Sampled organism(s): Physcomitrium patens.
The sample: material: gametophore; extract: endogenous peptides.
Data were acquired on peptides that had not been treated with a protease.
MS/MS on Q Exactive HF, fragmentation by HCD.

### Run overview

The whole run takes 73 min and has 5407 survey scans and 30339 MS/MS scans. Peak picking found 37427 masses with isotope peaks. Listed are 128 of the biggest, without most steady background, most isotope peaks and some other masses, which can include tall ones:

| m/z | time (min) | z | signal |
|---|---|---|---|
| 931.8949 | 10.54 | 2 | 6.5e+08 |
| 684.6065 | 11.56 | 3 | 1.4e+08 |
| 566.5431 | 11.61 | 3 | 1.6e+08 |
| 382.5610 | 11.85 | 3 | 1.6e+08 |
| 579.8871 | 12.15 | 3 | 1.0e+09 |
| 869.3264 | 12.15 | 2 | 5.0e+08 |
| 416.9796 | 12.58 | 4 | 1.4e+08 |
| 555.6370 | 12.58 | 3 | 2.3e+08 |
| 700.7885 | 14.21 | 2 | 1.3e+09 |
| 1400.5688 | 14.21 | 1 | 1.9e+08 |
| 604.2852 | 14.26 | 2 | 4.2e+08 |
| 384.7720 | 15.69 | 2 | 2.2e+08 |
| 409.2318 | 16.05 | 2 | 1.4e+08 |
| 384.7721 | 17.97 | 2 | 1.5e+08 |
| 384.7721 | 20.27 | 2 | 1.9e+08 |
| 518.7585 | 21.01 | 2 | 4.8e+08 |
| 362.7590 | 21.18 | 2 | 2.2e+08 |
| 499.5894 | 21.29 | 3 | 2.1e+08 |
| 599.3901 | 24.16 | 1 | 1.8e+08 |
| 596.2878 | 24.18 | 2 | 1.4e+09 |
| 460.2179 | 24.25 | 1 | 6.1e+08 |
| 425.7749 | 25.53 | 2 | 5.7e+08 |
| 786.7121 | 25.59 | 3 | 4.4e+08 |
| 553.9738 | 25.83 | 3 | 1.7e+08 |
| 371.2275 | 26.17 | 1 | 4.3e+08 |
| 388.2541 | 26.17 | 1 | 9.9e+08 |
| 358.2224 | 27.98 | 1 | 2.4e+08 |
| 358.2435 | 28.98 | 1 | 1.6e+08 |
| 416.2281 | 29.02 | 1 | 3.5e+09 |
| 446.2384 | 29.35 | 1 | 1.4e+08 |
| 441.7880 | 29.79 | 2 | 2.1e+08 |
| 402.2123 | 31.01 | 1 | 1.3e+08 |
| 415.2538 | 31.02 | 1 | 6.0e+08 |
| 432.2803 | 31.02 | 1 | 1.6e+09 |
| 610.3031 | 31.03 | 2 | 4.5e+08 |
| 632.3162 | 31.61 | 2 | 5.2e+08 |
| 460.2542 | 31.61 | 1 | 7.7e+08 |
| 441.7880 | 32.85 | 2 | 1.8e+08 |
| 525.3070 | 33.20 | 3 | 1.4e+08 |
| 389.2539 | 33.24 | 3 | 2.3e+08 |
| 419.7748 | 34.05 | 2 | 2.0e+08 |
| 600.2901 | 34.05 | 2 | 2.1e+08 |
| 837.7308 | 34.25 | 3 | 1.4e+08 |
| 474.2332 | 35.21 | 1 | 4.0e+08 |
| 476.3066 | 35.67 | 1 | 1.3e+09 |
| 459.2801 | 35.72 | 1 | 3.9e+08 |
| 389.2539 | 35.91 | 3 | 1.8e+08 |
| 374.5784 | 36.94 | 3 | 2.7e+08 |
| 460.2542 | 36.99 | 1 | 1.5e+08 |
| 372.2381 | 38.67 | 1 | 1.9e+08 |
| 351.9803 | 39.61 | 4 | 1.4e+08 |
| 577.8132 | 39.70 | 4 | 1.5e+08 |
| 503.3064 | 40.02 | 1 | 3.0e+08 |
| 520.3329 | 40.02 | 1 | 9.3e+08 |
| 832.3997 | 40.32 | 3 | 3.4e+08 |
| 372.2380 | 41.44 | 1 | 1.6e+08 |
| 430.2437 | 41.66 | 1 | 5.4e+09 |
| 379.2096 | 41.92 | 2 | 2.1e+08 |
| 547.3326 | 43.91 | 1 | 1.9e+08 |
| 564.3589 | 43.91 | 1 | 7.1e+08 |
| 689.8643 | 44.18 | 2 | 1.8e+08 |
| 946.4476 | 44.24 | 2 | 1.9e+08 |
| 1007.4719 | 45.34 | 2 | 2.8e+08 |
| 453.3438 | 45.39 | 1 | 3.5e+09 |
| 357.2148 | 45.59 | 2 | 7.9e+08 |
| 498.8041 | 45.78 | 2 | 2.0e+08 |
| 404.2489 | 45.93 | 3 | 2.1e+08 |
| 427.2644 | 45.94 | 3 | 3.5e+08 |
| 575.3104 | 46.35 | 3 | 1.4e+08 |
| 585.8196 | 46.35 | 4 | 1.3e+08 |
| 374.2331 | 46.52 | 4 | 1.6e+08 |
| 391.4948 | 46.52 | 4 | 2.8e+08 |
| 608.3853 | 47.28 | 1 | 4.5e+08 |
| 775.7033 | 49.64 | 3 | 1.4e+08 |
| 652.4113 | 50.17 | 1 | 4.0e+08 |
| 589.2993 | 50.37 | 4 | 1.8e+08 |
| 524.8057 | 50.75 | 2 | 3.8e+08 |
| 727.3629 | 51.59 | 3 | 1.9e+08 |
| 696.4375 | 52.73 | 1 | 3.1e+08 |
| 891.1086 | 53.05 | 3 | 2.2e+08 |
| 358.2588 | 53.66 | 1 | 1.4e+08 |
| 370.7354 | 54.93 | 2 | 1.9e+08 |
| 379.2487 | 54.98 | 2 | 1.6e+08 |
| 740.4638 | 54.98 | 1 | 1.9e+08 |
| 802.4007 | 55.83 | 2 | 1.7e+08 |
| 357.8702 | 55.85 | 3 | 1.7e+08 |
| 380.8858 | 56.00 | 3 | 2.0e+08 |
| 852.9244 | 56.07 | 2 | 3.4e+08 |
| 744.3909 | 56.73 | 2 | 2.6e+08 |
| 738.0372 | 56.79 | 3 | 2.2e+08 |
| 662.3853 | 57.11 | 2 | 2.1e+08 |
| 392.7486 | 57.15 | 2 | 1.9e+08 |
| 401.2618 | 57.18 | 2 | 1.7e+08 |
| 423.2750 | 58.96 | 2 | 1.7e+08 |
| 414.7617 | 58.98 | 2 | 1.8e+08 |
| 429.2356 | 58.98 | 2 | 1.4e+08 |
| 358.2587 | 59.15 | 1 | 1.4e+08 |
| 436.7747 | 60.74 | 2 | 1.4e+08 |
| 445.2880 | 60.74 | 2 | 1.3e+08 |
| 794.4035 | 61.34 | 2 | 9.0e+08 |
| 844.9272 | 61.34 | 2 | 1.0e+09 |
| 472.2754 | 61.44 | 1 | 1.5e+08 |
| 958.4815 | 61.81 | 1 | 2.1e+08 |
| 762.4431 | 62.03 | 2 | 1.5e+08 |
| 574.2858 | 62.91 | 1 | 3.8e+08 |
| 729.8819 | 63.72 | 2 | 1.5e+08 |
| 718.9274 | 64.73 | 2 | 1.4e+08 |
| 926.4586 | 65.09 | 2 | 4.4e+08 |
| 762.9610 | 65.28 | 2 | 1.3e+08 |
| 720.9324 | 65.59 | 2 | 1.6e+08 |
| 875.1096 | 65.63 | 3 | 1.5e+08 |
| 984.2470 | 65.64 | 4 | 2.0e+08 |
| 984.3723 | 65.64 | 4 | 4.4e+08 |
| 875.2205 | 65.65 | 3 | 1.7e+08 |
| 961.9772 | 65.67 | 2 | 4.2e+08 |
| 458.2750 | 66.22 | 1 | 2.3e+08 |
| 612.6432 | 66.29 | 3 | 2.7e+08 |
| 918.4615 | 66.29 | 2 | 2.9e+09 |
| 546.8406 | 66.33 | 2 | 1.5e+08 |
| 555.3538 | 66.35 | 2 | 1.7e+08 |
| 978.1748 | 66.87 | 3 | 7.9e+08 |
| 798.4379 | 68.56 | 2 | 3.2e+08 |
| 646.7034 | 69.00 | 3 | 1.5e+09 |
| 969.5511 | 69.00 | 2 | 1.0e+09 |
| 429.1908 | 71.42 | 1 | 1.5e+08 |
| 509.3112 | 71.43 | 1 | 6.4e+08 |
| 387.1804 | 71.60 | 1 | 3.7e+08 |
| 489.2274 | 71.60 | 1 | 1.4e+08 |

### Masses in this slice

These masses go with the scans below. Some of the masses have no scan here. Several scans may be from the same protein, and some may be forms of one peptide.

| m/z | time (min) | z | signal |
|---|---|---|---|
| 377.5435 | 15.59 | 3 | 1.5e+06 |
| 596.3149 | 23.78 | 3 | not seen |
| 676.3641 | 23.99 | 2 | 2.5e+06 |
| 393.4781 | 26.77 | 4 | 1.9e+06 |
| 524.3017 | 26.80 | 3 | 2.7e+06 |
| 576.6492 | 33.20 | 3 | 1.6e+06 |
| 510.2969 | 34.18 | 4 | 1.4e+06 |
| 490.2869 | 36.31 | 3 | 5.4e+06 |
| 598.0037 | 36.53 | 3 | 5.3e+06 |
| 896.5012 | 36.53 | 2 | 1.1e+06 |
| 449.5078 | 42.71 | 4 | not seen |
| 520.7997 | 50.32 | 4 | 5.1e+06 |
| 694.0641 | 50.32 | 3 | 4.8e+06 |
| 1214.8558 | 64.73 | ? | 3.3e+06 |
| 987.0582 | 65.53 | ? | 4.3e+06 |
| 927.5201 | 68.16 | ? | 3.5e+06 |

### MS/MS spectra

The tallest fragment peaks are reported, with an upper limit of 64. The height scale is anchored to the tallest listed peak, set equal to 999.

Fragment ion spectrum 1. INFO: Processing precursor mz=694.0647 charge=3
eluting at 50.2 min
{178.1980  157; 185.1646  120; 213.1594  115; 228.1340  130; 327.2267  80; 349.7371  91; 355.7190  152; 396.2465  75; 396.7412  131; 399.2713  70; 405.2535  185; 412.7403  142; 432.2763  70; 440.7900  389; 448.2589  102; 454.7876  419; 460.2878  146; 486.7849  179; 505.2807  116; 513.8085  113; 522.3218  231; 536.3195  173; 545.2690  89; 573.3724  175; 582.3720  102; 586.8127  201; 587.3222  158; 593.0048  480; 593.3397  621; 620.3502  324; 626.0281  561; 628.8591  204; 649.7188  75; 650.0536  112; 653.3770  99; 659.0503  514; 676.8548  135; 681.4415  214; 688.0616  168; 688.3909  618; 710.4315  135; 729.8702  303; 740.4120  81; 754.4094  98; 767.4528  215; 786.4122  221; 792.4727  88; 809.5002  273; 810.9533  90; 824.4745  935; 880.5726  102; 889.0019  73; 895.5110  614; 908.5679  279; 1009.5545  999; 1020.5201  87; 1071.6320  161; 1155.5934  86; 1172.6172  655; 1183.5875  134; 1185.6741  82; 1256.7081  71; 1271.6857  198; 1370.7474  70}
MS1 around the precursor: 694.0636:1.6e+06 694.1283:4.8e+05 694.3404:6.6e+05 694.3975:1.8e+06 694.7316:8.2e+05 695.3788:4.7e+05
Fragment annotation:
228.1340 → int VQ
355.7190 → y6(2+)
396.2465 → b7-H2O(2+)
396.7412 → b7-NH3(2+)
405.2535 → b7(2+)
412.7403 → y8(2+)
448.2589 → y9(2+)
454.7876 → b8(2+)
460.2878 → y4
505.2807 → y10(2+)
536.3195 → b9(2+)
573.3724 → y5
582.3720 → b5
586.8127 → y11(2+)
593.3397 → b10(2+)
620.3502 → b11-NH3(2+)
628.8591 → b11(2+)
681.4415 → b6
688.0616 → precursor-H2O(3+)
688.3909 → precursor-NH3(3+)
710.4315 → y6
754.4094 → b14(2+)
767.4528 → y7
792.4727 → b7-NH3
809.5002 → b7
810.9533 → b15(2+)
824.4745 → y8
880.5726 → a8
889.0019 → b16(2+)
895.5110 → y9
908.5679 → b8
1009.5545 → y10
1071.6320 → b9
1155.5934 → y11-NH3
1172.6172 → y11
1185.6741 → b10
1256.7081 → b11
1271.6857 → y12
1370.7474 → b13
Match: [Acetyl]-ARKLAVQVYNAGGHLRVVS (confidence 0.95)

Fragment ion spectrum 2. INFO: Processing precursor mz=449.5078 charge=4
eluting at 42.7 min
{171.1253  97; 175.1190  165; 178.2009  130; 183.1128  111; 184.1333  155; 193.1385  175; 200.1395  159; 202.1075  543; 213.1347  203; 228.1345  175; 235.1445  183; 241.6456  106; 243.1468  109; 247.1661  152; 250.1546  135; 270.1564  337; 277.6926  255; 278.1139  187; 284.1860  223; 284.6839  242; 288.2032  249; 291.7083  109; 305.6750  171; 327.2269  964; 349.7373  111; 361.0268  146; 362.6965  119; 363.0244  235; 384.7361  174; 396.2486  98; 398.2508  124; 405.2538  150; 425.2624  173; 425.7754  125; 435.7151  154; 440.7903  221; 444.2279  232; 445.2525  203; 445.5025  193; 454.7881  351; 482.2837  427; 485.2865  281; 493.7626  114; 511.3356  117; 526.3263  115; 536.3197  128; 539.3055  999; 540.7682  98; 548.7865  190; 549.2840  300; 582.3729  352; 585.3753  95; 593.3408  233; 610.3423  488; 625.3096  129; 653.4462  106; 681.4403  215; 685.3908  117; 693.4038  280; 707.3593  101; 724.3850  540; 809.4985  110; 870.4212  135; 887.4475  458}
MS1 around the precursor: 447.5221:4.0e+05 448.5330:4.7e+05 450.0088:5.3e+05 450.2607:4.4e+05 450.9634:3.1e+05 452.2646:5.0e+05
Compared with scan 1, the neutral mass is about 285.17 Da lighter. Recurring here: that scan's b5, b6, b7, b7(2+), b8(2+), b9(2+) and b10(2+). Moved by the same mass, divided by the ion's charge: scan 1's y4 to 175.1190 (y1 here), y5 to 288.2032 (y2 here), y6 to 425.2624 (y3 here), y6(2+) to 213.1347 (y3(2+) here), y7 to 482.2837 (y4 here).
Fragment annotation:
175.1190 → y1
200.1395 → int VQ-CO
213.1347 → y3(2+)
228.1345 → int VQ
241.6456 → y4(2+)
247.1661 → b4-H2O(2+)
270.1564 → b2
278.1139 → int YN
288.2032 → y2
305.6750 → y6(2+)
362.6965 → y7(2+)
396.2486 → b7-H2O(2+)
398.2508 → b3
405.2538 → b7(2+)
425.2624 → y3
435.7151 → y8-NH3(2+)
444.2279 → y8(2+)
445.2525 → precursor-NH3(4+)
445.5025 → precursor-NH3(4+) M+1
454.7881 → b8(2+)
482.2837 → y4
493.7626 → y9(2+)
511.3356 → b4
536.3197 → b9(2+)
539.3055 → y5
549.2840 → y10-NH3(2+)
582.3729 → b5
593.3408 → b10(2+)
610.3423 → y6
653.4462 → a6
681.4403 → b6
707.3593 → y7-NH3
724.3850 → y7
809.4985 → b7
870.4212 → y8-NH3
887.4475 → y8
Match: [Acetyl]-ARKLAVQVYNAGGHLR (confidence 0.99)

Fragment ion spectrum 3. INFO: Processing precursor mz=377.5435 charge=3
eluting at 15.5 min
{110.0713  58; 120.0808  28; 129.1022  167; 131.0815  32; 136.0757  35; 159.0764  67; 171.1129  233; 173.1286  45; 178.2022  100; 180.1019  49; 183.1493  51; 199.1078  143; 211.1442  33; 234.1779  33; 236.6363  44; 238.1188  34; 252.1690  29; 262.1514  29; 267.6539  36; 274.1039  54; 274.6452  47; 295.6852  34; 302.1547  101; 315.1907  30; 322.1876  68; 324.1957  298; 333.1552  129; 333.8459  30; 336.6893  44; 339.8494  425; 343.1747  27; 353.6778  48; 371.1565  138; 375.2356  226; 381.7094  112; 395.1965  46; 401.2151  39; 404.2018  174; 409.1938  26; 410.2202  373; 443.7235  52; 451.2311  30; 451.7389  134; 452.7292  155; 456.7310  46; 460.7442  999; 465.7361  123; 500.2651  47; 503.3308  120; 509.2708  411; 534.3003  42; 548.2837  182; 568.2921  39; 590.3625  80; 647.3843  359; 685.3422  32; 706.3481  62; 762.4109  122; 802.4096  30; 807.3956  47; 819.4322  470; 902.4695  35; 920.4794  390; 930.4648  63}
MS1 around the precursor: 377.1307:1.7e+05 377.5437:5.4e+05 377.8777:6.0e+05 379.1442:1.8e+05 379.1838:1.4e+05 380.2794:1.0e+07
Fragment annotation:
131.0815 → int TG-CO
159.0764 → int TG
171.1129 → int PT-CO
183.1493 → a2
199.1078 → int PT
211.1442 → b2
252.1690 → y4(2+)
274.1039 → int TGD
295.6852 → y5(2+)
315.1907 → y6-H2O(2+)
324.1957 → y6(2+)
339.8494 → y10(3+)
371.1565 → int PTGD
375.2356 → y3
381.7094 → y7(2+)
401.2151 → y8-H2O(2+)
410.2202 → y8(2+)
451.7389 → y9-H2O(2+)
460.7442 → y9(2+)
500.2651 → b10(2+)
503.3308 → y4
509.2708 → y10(2+)
590.3625 → y5
647.3843 → y6
762.4109 → y7
802.4096 → y8-NH3
819.4322 → y8
902.4695 → y9-H2O
920.4794 → y9
Match: LPTGDGSKSRL (confidence 0.99)

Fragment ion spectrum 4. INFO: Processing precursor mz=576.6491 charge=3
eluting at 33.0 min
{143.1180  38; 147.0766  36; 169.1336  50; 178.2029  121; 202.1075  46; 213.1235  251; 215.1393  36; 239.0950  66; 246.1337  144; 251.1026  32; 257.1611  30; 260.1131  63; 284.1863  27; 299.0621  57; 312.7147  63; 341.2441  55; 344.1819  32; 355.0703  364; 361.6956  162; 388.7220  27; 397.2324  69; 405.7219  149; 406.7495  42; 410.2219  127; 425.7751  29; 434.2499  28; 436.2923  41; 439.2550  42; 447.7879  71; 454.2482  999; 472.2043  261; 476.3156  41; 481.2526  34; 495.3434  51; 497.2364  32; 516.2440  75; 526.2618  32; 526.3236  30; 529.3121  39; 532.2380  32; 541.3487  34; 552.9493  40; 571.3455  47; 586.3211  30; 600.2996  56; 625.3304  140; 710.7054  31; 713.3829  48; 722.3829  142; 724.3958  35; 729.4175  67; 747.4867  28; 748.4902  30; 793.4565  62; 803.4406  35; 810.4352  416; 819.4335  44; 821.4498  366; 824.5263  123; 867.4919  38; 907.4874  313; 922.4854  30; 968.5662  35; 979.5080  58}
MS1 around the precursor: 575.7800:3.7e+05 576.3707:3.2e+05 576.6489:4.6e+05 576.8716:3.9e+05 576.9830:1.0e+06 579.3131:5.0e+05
Fragment annotation:
169.1336 → a2
257.1611 → int KGA
361.6956 → b8(2+)
405.7219 → y8(2+)
436.2923 → int PPLK
454.2482 → y9(2+)
472.2043 → y5
600.2996 → y6
713.3829 → y7
722.3829 → b8
793.4565 → a9
803.4406 → b9-H2O
810.4352 → y8
821.4498 → b9
907.4874 → y9
Match: PVKGAGPDVPPLKPPSGD (confidence 0.90)

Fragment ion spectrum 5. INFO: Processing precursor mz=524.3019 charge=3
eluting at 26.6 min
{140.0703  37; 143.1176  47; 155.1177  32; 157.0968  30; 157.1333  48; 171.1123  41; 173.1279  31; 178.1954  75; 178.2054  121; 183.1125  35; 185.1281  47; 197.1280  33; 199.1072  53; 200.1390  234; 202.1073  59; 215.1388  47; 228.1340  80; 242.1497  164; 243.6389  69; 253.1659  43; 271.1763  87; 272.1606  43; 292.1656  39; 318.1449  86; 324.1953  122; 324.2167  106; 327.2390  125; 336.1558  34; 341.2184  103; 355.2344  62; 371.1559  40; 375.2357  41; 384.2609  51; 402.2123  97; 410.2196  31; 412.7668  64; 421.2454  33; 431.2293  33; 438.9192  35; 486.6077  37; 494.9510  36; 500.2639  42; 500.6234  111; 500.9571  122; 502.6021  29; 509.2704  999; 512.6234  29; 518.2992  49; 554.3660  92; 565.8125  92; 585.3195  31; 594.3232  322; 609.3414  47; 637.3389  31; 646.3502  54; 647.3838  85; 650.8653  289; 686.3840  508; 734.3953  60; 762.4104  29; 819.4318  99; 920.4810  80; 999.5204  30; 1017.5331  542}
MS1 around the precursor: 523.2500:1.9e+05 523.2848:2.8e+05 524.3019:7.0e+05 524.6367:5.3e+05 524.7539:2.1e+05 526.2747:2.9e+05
Against scan 3, this peptide measures about 440.28 Da heavier. The peaks in common include scan 3's y3, y6, y6(2+), y7, y8, y8(2+), y9 and y10(2+).
Fragment annotation:
143.1176 → int LG-CO
157.1333 → int AL-CO
171.1123 → int LG
183.1125 → b2-NH3
185.1281 → int AL
199.1072 → int PT
200.1390 → b2
242.1497 → int ALG
253.1659 → b3-H2O
271.1763 → b3
324.1953 → y6(2+)
355.2344 → int ALGL
371.1559 → int PTGD
375.2357 → y3
384.2609 → b4
410.2196 → y8(2+)
500.2639 → y10-H2O(2+)
500.6234 → y15(3+)
500.9571 → y15(3+) M+1
509.2704 → y10(2+)
518.2992 → precursor-H2O(3+)
554.3660 → b6
565.8125 → y11(2+)
585.3195 → y12-H2O(2+)
594.3232 → y12(2+)
647.3838 → y6
650.8653 → y13(2+)
686.3840 → y14(2+)
762.4104 → y7
819.4318 → y8
920.4810 → y9
999.5204 → y10-H2O
1017.5331 → y10
Match: AKALGLPTGDGSKSRL (confidence 0.99)

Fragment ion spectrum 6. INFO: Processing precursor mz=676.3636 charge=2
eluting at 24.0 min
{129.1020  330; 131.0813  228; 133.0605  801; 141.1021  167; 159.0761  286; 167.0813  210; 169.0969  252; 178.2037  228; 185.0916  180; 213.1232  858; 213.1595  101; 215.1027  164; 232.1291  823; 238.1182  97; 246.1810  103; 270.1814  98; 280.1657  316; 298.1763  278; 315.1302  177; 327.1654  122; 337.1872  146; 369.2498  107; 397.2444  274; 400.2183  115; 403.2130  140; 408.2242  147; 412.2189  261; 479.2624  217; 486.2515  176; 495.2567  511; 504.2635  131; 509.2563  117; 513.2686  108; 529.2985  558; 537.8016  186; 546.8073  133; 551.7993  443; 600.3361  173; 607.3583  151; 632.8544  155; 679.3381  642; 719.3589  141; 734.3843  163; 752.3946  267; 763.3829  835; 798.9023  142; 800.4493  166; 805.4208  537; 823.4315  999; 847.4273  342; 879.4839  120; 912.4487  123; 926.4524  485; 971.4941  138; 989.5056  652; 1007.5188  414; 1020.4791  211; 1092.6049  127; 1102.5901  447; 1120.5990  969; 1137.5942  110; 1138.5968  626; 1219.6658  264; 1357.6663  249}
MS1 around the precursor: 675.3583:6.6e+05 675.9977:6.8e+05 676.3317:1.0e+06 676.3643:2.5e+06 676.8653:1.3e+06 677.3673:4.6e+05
Fragment annotation:
133.0605 → y1
141.1021 → int PA-CO
167.0813 → int PS-H2O
169.0969 → int PA
185.0916 → int PS
213.1595 → int IV
215.1027 → y2-NH3
232.1291 → y2
280.1657 → int PSI-H2O
298.1763 → int PSI
327.1654 → b3-H2O
337.1872 → int PAPA
397.2444 → int PSIV
403.2130 → b9-H2O(2+)
408.2242 → int PAPAA
412.2189 → b9(2+)
479.2624 → int PAPAAA
495.2567 → b5-H2O
504.2635 → b11(2+)
513.2686 → b5
529.2985 → y5
551.7993 → b12-H2O(2+)
600.3361 → y6
734.3843 → b8-H2O
752.3946 → b8
805.4208 → b9-H2O
823.4315 → b9
989.5056 → b11-H2O
1007.5188 → b11
1092.6049 → a12
1102.5901 → b12-H2O
1120.5990 → b12
1219.6658 → b13
Match: ESKPAPAAAPSIVN (confidence 0.90)

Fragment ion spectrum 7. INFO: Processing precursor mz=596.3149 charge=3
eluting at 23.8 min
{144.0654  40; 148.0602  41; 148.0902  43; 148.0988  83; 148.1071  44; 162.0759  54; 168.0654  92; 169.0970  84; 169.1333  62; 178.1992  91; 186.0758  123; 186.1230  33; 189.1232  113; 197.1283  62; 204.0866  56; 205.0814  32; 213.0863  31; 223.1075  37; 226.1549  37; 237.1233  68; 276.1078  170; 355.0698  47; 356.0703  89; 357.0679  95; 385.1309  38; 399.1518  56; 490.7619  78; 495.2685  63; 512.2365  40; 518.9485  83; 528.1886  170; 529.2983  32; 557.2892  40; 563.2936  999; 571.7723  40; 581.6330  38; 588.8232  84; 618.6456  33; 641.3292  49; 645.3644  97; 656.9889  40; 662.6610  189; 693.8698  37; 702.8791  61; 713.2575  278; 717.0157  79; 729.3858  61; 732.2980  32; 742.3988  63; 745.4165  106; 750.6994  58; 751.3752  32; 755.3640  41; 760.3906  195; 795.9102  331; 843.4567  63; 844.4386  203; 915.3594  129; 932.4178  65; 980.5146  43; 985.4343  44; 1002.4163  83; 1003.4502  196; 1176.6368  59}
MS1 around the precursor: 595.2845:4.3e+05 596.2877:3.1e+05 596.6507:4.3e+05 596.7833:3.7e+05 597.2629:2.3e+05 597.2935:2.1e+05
Fragment annotation:
169.1333 → a2
197.1283 → b2
205.0814 → y2
399.1518 → int PADD
490.7619 → y9(2+)
512.2365 → int PADDL
529.2983 → y5
563.2936 → y16(3+)
588.8232 → y11(2+)
645.3644 → y12(2+)
693.8698 → y13-H2O(2+)
702.8791 → y13(2+)
742.3988 → b14(2+)
760.3906 → y14(2+)
795.9102 → y15(2+)
843.4567 → y8
844.4386 → y16(2+)
980.5146 → y9
1176.6368 → y11
Match: VPADDLPVHGEKPKVAD (confidence 0.99)

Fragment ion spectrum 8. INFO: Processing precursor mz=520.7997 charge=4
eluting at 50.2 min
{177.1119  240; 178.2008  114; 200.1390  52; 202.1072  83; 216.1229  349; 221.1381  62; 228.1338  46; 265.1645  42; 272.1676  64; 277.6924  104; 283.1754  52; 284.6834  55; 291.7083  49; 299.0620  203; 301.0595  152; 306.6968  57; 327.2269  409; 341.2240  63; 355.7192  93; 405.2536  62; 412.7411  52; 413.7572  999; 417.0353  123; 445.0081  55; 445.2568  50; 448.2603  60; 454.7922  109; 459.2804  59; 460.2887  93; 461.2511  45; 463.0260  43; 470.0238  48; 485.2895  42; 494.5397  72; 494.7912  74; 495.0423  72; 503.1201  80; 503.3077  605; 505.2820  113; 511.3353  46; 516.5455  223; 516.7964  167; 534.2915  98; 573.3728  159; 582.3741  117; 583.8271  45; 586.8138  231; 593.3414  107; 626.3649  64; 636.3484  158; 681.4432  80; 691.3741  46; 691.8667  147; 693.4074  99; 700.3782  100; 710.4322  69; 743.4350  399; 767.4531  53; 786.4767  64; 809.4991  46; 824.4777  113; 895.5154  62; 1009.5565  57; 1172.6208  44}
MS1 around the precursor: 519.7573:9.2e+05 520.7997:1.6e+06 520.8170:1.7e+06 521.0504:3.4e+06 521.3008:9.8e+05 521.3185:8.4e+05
Same neutral mass as scan 1, in a different charge state and at about the same time. Recurring here: scan 1's y8, y8(2+), y9, y9(2+), y10, y10(2+), y11 and y11(2+).
Fragment annotation:
283.1754 → b5-NH3(2+)
341.2240 → b6(2+)
355.7192 → y6(2+)
405.2536 → b7(2+)
412.7411 → y8(2+)
448.2603 → y9(2+)
454.7922 → b8(2+)
460.2887 → y4
505.2820 → y10(2+)
511.3353 → b4
516.5455 → precursor-NH3(4+)
516.7964 → precursor-NH3(4+) M+1
573.3728 → y5
582.3741 → b5
586.8138 → y11(2+)
593.3414 → b10(2+)
636.3484 → y12(2+)
681.4432 → b6
691.3741 → y13-H2O(2+)
691.8667 → y13-NH3(2+)
693.4074 → y6-NH3
700.3782 → y13(2+)
710.4322 → y6
767.4531 → y7
809.4991 → b7
824.4777 → y8
895.5154 → y9
1009.5565 → y10
1172.6208 → y11
Match: [Acetyl]-ARKLAVQVYNAGGHLRVVS (confidence 0.99)

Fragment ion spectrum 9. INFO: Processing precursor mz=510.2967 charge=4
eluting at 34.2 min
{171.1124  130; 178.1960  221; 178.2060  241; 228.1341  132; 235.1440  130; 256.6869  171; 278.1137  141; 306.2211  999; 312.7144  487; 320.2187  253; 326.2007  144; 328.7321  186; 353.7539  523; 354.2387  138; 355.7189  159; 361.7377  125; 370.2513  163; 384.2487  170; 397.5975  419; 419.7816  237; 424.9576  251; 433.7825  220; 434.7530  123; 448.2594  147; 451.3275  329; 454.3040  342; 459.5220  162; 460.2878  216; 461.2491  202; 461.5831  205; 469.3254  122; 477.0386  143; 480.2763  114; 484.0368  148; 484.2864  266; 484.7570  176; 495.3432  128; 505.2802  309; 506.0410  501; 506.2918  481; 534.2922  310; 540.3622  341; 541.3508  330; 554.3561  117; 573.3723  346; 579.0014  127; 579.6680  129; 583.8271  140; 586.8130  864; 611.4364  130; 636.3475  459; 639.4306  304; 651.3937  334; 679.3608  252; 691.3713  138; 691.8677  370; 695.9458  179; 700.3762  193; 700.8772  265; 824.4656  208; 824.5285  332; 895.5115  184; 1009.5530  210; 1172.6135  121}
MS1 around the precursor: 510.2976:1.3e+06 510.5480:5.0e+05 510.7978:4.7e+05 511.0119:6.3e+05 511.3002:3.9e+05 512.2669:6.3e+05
Relative to scan 8, this peptide measures about 42.01 Da lighter. Shared peaks include that scan's y9, y9(2+), y10, y10(2+), y11, y11(2+), y12(2+) and y13(2+). Moved by the same mass, divided by the ion's charge: scan 8's b4 to 469.3254, b5 to 540.3622, b6 to 639.4306, b6(2+) to 320.2187, b7(2+) to 384.2487.
Fragment annotation:
320.2187 → b6(2+)
355.7189 → y6(2+)
384.2487 → b7(2+)
433.7825 → b8(2+)
448.2594 → y9(2+)
460.2878 → y4
469.3254 → b4
505.2802 → y10(2+)
506.0410 → precursor-NH3(4+)
506.2918 → precursor-NH3(4+) M+1
540.3622 → b5
573.3723 → y5
579.0014 → b16(3+)
586.8130 → y11(2+)
611.4364 → a6
636.3475 → y12(2+)
639.4306 → b6
691.3713 → y13-H2O(2+)
691.8677 → y13-NH3(2+)
700.3762 → y13(2+)
700.8772 → y13(2+) M+1
895.5115 → y9
1009.5530 → y10
1172.6135 → y11
Match: ARKLAVQVYNAGGHLRVVS (confidence 0.99)

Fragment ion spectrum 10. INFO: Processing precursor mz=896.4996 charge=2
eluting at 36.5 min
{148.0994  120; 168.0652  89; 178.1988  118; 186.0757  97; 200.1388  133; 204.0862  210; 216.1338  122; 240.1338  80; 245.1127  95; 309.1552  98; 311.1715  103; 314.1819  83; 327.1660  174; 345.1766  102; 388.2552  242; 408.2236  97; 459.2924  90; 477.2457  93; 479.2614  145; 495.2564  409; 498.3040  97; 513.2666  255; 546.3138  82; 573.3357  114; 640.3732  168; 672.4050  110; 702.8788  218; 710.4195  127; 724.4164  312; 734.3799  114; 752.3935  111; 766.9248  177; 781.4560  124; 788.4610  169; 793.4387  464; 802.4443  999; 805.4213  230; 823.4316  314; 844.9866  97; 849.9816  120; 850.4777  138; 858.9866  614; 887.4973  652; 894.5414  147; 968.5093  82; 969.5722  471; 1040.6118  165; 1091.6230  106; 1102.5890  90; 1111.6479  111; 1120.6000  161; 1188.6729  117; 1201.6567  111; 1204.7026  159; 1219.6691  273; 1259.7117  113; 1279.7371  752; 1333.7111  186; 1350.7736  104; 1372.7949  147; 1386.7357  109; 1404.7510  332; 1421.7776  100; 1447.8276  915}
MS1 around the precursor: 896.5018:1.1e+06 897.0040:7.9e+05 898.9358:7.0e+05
Against scan 6, this peptide measures about 440.27 Da heavier. The peaks in common include scan 6's b5, b8, b9, b12 and b13. Moved by the same mass: scan 6's y1 to 573.3357 (y6 here), y2 to 672.4050 (y7 here), y5 to 969.5722 (y10 here), y6 to 1040.6118 (y11 here).
Fragment annotation:
200.1388 → int AK
216.1338 → int SK
240.1338 → int APA
311.1715 → int APAA
314.1819 → int NAK
327.1660 → b3-H2O
345.1766 → b3
388.2552 → y4
408.2236 → int PAPAA
459.2924 → y5
479.2614 → int PAPAAA
495.2564 → b5-H2O
513.2666 → b5
573.3357 → y6
640.3732 → y14(2+)
672.4050 → y7
702.8788 → b15(2+)
724.4164 → y16(2+)
734.3799 → b8-H2O
752.3935 → b8
766.9248 → b16(2+)
788.4610 → y17(2+)
793.4387 → b17-H2O(2+)
802.4443 → b17(2+)
805.4213 → b9-H2O
823.4316 → b9
849.9816 → b18-H2O(2+)
850.4777 → b18-NH3(2+)
858.9866 → b18(2+)
887.4973 → precursor-H2O(2+)
969.5722 → y10
1040.6118 → y11
1102.5890 → b12-H2O
1111.6479 → y12
1120.6000 → b12
1201.6567 → b13-H2O
1219.6691 → b13
1279.7371 → y14
1333.7111 → b14
1350.7736 → y15
1386.7357 → b15-H2O
1404.7510 → b15
1447.8276 → y16
Match: ESKPAPAAAPSIVNAKALG (confidence 0.99)

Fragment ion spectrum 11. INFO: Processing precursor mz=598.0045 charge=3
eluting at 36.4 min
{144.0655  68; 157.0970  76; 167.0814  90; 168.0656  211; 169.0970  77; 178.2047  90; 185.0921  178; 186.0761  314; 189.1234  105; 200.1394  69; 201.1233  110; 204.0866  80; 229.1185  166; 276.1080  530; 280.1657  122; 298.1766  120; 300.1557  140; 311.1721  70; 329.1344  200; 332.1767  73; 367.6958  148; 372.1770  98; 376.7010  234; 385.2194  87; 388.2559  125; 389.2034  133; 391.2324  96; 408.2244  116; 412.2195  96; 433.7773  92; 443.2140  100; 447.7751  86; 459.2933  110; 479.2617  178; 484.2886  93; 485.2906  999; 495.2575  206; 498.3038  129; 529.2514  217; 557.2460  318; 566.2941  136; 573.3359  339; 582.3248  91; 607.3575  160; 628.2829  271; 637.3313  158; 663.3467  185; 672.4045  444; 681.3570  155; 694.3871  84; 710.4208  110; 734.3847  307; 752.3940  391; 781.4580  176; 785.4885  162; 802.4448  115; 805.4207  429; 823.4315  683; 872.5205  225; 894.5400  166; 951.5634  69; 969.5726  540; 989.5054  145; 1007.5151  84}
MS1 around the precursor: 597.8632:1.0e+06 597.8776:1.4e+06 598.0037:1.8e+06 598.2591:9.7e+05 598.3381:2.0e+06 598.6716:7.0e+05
Same neutral mass as scan 10, at another charge and at about the same time. The peaks in common include that scan's b8, b9, b17(2+), y4, y5, y6, y7 and y10.
Fragment annotation:
157.0970 → int PS-CO
167.0814 → int PS-H2O
169.0970 → int PA
185.0921 → int PS
189.1234 → y2
200.1394 → int AK
201.1233 → int SI
280.1657 → int PSI-H2O
298.1766 → int PSI
311.1721 → int APAA
332.1767 → b7-H2O(2+)
367.6958 → b8-H2O(2+)
376.7010 → b8(2+)
385.2194 → int NAKA
388.2559 → y4
408.2244 → int PAPAA
412.2195 → b9(2+)
459.2933 → y5
479.2617 → int PAPAAA
485.2906 → y10(2+)
495.2575 → b5-H2O
573.3359 → y6
582.3248 → int PSIVNA
663.3467 → b7-H2O
672.4045 → y7
681.3570 → b7
734.3847 → b8-H2O
752.3940 → b8
785.4885 → y8
802.4448 → b17(2+)
805.4207 → b9-H2O
823.4315 → b9
872.5205 → y9
951.5634 → y10-H2O
969.5726 → y10
989.5054 → b11-H2O
1007.5151 → b11
Match: ESKPAPAAAPSIVNAKALG (confidence 0.99)

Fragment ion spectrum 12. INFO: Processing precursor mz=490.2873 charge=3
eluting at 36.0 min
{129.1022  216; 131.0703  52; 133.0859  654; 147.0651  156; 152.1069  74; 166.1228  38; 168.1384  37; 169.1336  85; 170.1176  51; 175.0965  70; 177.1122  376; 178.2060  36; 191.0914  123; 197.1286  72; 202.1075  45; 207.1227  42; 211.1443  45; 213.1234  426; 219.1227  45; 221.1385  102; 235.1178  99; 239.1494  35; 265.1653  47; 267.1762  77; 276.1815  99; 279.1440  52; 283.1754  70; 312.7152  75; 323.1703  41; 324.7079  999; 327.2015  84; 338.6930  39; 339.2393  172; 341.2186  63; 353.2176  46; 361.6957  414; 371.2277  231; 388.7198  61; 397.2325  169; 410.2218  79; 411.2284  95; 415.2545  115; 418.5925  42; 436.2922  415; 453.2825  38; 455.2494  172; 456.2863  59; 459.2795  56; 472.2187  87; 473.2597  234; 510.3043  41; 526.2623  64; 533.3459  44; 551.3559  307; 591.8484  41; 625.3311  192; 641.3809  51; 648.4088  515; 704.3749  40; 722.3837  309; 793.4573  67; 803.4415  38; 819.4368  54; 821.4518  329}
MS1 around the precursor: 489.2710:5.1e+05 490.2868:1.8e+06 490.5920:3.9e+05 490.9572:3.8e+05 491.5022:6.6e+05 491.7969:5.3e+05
Relative to scan 4, the neutral mass is about 259.09 Da lighter. The peaks in common include scan 4's b8, b8(2+) and b9. Shifted by that mass, divided by the ion's charge: that scan's y5 to 213.1234 (y2 here), y6 to 341.2186 (y3 here), y8 to 551.3559 (y5 here), y8(2+) to 276.1815 (y5(2+) here), y9 to 648.4088 (y6 here).
Fragment annotation:
169.1336 → a2
197.1286 → b2
211.1443 → int PL
213.1234 → y2
276.1815 → y5(2+)
324.7079 → y6(2+)
339.2393 → int PLK
341.2186 → y3
361.6957 → b8(2+)
411.2284 → b9(2+)
436.2922 → y4-H2O
453.2825 → b5
510.3043 → b6
533.3459 → int PPLKP
551.3559 → y5
648.4088 → y6
704.3749 → b8-H2O
722.3837 → b8
793.4573 → a9
803.4415 → b9-H2O
821.4518 → b9
Match: PVKGAGPDVPPLKPP (confidence 0.99)

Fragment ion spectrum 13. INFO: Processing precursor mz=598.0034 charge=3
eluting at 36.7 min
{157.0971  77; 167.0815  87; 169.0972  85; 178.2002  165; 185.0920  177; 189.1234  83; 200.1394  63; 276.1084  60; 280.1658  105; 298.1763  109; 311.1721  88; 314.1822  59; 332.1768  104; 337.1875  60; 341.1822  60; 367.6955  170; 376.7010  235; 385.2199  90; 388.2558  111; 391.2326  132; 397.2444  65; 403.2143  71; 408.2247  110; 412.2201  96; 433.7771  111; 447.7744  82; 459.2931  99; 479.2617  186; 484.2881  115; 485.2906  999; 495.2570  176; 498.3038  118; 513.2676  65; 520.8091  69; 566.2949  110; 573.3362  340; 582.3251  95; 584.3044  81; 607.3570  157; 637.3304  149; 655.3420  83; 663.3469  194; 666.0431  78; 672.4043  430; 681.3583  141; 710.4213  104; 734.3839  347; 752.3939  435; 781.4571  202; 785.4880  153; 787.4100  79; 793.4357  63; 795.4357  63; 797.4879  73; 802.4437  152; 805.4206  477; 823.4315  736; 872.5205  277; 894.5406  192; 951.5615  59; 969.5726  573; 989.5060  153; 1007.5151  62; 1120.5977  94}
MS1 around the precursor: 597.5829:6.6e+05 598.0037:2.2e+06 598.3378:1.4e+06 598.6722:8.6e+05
The same precursor as scan 11 and at about the same time. Shared peaks include scan 11's y4, y5, y6, y7, y8, y9, y10 and y10(2+).
Fragment annotation:
157.0971 → int PS-CO
167.0815 → int PS-H2O
169.0972 → int PA
185.0920 → int PS
189.1234 → y2
200.1394 → int AK
280.1658 → int PSI-H2O
298.1763 → int PSI
311.1721 → int APAA
314.1822 → int NAK
332.1768 → b7-H2O(2+)
337.1875 → int PAPA
341.1822 → b7(2+)
367.6955 → b8-H2O(2+)
376.7010 → b8(2+)
385.2199 → int NAKA
388.2558 → y4
397.2444 → int PSIV
403.2143 → b9-H2O(2+)
408.2247 → int PAPAA
412.2201 → b9(2+)
459.2931 → y5
479.2617 → int PAPAAA
485.2906 → y10(2+)
495.2570 → b5-H2O
513.2676 → b5
520.8091 → y11(2+)
573.3362 → y6
582.3251 → int PSIVNA
663.3469 → b7-H2O
672.4043 → y7
681.3583 → b7
734.3839 → b8-H2O
752.3939 → b8
785.4880 → y8
793.4357 → b17-H2O(2+)
795.4357 → a9
802.4437 → b17(2+)
805.4206 → b9-H2O
823.4315 → b9
872.5205 → y9
951.5615 → y10-H2O
969.5726 → y10
989.5060 → b11-H2O
1007.5151 → b11
1120.5977 → b12
Match: ESKPAPAAAPSIVNAKALG (confidence 0.99)

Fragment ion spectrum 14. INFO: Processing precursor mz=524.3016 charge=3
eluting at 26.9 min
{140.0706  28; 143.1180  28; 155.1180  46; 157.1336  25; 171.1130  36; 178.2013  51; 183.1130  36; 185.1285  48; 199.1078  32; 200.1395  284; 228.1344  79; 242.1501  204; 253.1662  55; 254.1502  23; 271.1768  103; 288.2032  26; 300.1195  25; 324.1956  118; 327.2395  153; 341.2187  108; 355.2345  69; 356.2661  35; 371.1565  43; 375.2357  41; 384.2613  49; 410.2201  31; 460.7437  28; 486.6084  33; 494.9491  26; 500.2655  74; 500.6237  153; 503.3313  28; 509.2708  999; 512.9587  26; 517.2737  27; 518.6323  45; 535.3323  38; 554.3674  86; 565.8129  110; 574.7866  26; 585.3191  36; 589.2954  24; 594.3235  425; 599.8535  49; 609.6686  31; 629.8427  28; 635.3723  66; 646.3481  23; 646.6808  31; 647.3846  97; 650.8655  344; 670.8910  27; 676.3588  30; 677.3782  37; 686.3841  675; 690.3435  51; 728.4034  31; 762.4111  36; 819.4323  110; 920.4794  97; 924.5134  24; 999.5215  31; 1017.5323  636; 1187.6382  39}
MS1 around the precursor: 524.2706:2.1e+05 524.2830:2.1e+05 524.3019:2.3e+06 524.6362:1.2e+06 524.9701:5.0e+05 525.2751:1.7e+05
Same precursor as scan 5 and at about the same time. Shared peaks include scan 5's y9, y10, y10(2+), y11(2+), y12(2+), y13(2+), y14(2+) and y15(3+).
Fragment annotation:
143.1180 → int LG-CO
157.1336 → int AL-CO
171.1130 → int LG
183.1130 → b2-NH3
185.1285 → int AL
199.1078 → int PT
200.1395 → b2
242.1501 → int ALG
253.1662 → b3-H2O
254.1502 → b3-NH3
271.1768 → b3
288.2032 → y2
324.1956 → y6(2+)
355.2345 → int ALGL
356.2661 → a4
371.1565 → int PTGD
375.2357 → y3
384.2613 → b4
410.2201 → y8(2+)
460.7437 → y9(2+)
500.2655 → y10-H2O(2+)
500.6237 → y15(3+)
503.3313 → y4
509.2708 → y10(2+)
518.6323 → precursor-NH3(3+)
554.3674 → b6
565.8129 → y11(2+)
585.3191 → y12-H2O(2+)
594.3235 → y12(2+)
647.3846 → y6
650.8655 → y13(2+)
677.3782 → y14-H2O(2+)
686.3841 → y14(2+)
762.4111 → y7
819.4323 → y8
920.4794 → y9
924.5134 → b10
999.5215 → y10-H2O
1017.5323 → y10
1187.6382 → y12
Match: AKALGLPTGDGSKSRL (confidence 0.99)

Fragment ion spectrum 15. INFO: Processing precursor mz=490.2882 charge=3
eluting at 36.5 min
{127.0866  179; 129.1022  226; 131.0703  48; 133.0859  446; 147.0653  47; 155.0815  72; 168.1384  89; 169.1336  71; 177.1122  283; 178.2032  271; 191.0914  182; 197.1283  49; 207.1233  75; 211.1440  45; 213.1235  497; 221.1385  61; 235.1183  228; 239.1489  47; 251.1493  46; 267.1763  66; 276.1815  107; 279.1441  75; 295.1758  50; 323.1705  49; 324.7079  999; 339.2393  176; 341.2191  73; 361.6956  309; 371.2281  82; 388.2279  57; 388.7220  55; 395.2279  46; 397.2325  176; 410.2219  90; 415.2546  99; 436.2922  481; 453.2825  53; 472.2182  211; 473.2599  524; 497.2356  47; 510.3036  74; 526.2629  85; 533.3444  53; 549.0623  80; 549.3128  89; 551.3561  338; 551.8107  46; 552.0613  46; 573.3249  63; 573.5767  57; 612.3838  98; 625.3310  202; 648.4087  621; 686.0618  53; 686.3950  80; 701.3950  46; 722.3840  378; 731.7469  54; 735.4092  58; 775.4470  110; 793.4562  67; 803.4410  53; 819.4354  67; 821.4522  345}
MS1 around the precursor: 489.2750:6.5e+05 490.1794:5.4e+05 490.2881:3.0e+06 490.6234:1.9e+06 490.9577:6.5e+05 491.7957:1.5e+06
Same precursor as scan 12 and at about the same time. Shared peaks include scan 12's b8(2+), b9, y2, y3, y5, y5(2+), y6 and y6(2+).
Fragment annotation:
127.0866 → int GP-CO
155.0815 → int GP
169.1336 → a2
197.1283 → b2
211.1440 → int PL
213.1235 → y2
276.1815 → y5(2+)
295.1758 → b7-H2O(2+)
324.7079 → y6(2+)
339.2393 → int PLK
341.2191 → y3
361.6956 → b8(2+)
436.2922 → y4-H2O
453.2825 → b5
510.3036 → b6
533.3444 → int PPLKP
551.3561 → y5
648.4087 → y6
722.3840 → b8
793.4562 → a9
803.4410 → b9-H2O
821.4522 → b9
Match: PVKGAGPDVPPLKPP (confidence 0.99)

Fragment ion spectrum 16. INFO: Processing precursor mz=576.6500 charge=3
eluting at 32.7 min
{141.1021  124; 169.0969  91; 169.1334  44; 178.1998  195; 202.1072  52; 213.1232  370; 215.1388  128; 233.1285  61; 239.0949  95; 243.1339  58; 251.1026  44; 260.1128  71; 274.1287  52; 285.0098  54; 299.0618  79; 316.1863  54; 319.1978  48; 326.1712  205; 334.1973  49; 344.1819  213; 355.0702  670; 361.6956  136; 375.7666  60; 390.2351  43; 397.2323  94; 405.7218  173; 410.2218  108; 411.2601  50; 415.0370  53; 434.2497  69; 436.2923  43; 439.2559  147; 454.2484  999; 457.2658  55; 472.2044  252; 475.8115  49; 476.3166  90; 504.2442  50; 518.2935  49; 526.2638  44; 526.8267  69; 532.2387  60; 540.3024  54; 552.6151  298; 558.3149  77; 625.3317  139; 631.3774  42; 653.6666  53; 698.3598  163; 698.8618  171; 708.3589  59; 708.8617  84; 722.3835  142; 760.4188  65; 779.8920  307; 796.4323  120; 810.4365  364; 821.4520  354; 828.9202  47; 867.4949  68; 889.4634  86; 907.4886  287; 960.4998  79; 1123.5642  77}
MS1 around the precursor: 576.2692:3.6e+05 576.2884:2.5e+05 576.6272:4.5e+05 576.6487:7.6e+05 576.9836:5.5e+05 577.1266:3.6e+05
The same precursor as scan 4 and at about the same time. Shared peaks include that scan's b8, b8(2+), b9, y5, y8, y8(2+), y9 and y9(2+).
Fragment annotation:
169.1334 → a2
361.6956 → b8(2+)
405.7218 → y8(2+)
436.2923 → int PPLK
454.2484 → y9(2+)
472.2044 → y5
722.3835 → b8
810.4365 → y8
821.4520 → b9
907.4886 → y9
Match: PVKGAGPDVPPLKPPSGD (confidence 0.60); else other (confidence 0.40)

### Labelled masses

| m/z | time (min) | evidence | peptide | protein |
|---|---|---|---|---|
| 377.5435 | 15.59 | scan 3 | LPTGDGSKSRL | glycerate dehydrogenase (A9U188) |
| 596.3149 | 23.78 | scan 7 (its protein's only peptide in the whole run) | VPADDLPVHGEKPKVAD | Major facilitator superfamily (MFS) profile domain-containing protein (A9RGL7) (rests on one peptide) |
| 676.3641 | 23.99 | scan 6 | ESKPAPAAAPSIVN | glycerate dehydrogenase (A9U188) |
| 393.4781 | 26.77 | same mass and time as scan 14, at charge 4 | AKALGLPTGDGSKSRL | glycerate dehydrogenase (A9U188) |
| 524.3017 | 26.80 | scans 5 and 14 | AKALGLPTGDGSKSRL | glycerate dehydrogenase (A9U188) |
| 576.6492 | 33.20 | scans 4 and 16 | PVKGAGPDVPPLKPPSGD | Protein EXORDIUM-like 2 (A0A2K1K608) |
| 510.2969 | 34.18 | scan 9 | ARKLAVQVYNAGGHLRVVS | glycerate dehydrogenase (A9U188) |
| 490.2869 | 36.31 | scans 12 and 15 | PVKGAGPDVPPLKPP | Protein EXORDIUM-like 2 (A0A2K1K608) |
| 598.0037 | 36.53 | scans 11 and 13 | ESKPAPAAAPSIVNAKALG | glycerate dehydrogenase (A9U188) |
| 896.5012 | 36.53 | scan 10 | ESKPAPAAAPSIVNAKALG | glycerate dehydrogenase (A9U188) |
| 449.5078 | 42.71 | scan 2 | [Acetyl]-ARKLAVQVYNAGGHLR | glycerate dehydrogenase (A9U188) |
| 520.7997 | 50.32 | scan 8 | [Acetyl]-ARKLAVQVYNAGGHLRVVS | glycerate dehydrogenase (A9U188) |
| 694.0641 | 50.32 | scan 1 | [Acetyl]-ARKLAVQVYNAGGHLRVVS | glycerate dehydrogenase (A9U188) |
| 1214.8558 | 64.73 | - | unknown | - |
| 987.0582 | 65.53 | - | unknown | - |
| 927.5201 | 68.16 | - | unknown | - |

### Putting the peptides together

- Scans 1, 2, 3, 5, 6, 8, 9, 10, 11, 13 and 14: 6 peptides of glycerate dehydrogenase (LOC112272755, A9U188). These scans cover residues 2-20 and 362-391 of its 391 residues.
- Scans 4, 12 and 15: 2 peptides of Protein EXORDIUM-like 2 (LOC112285374, A0A2K1K608). These scans cover residues 337-354 of its 448 residues. Scan 16 may belong here too.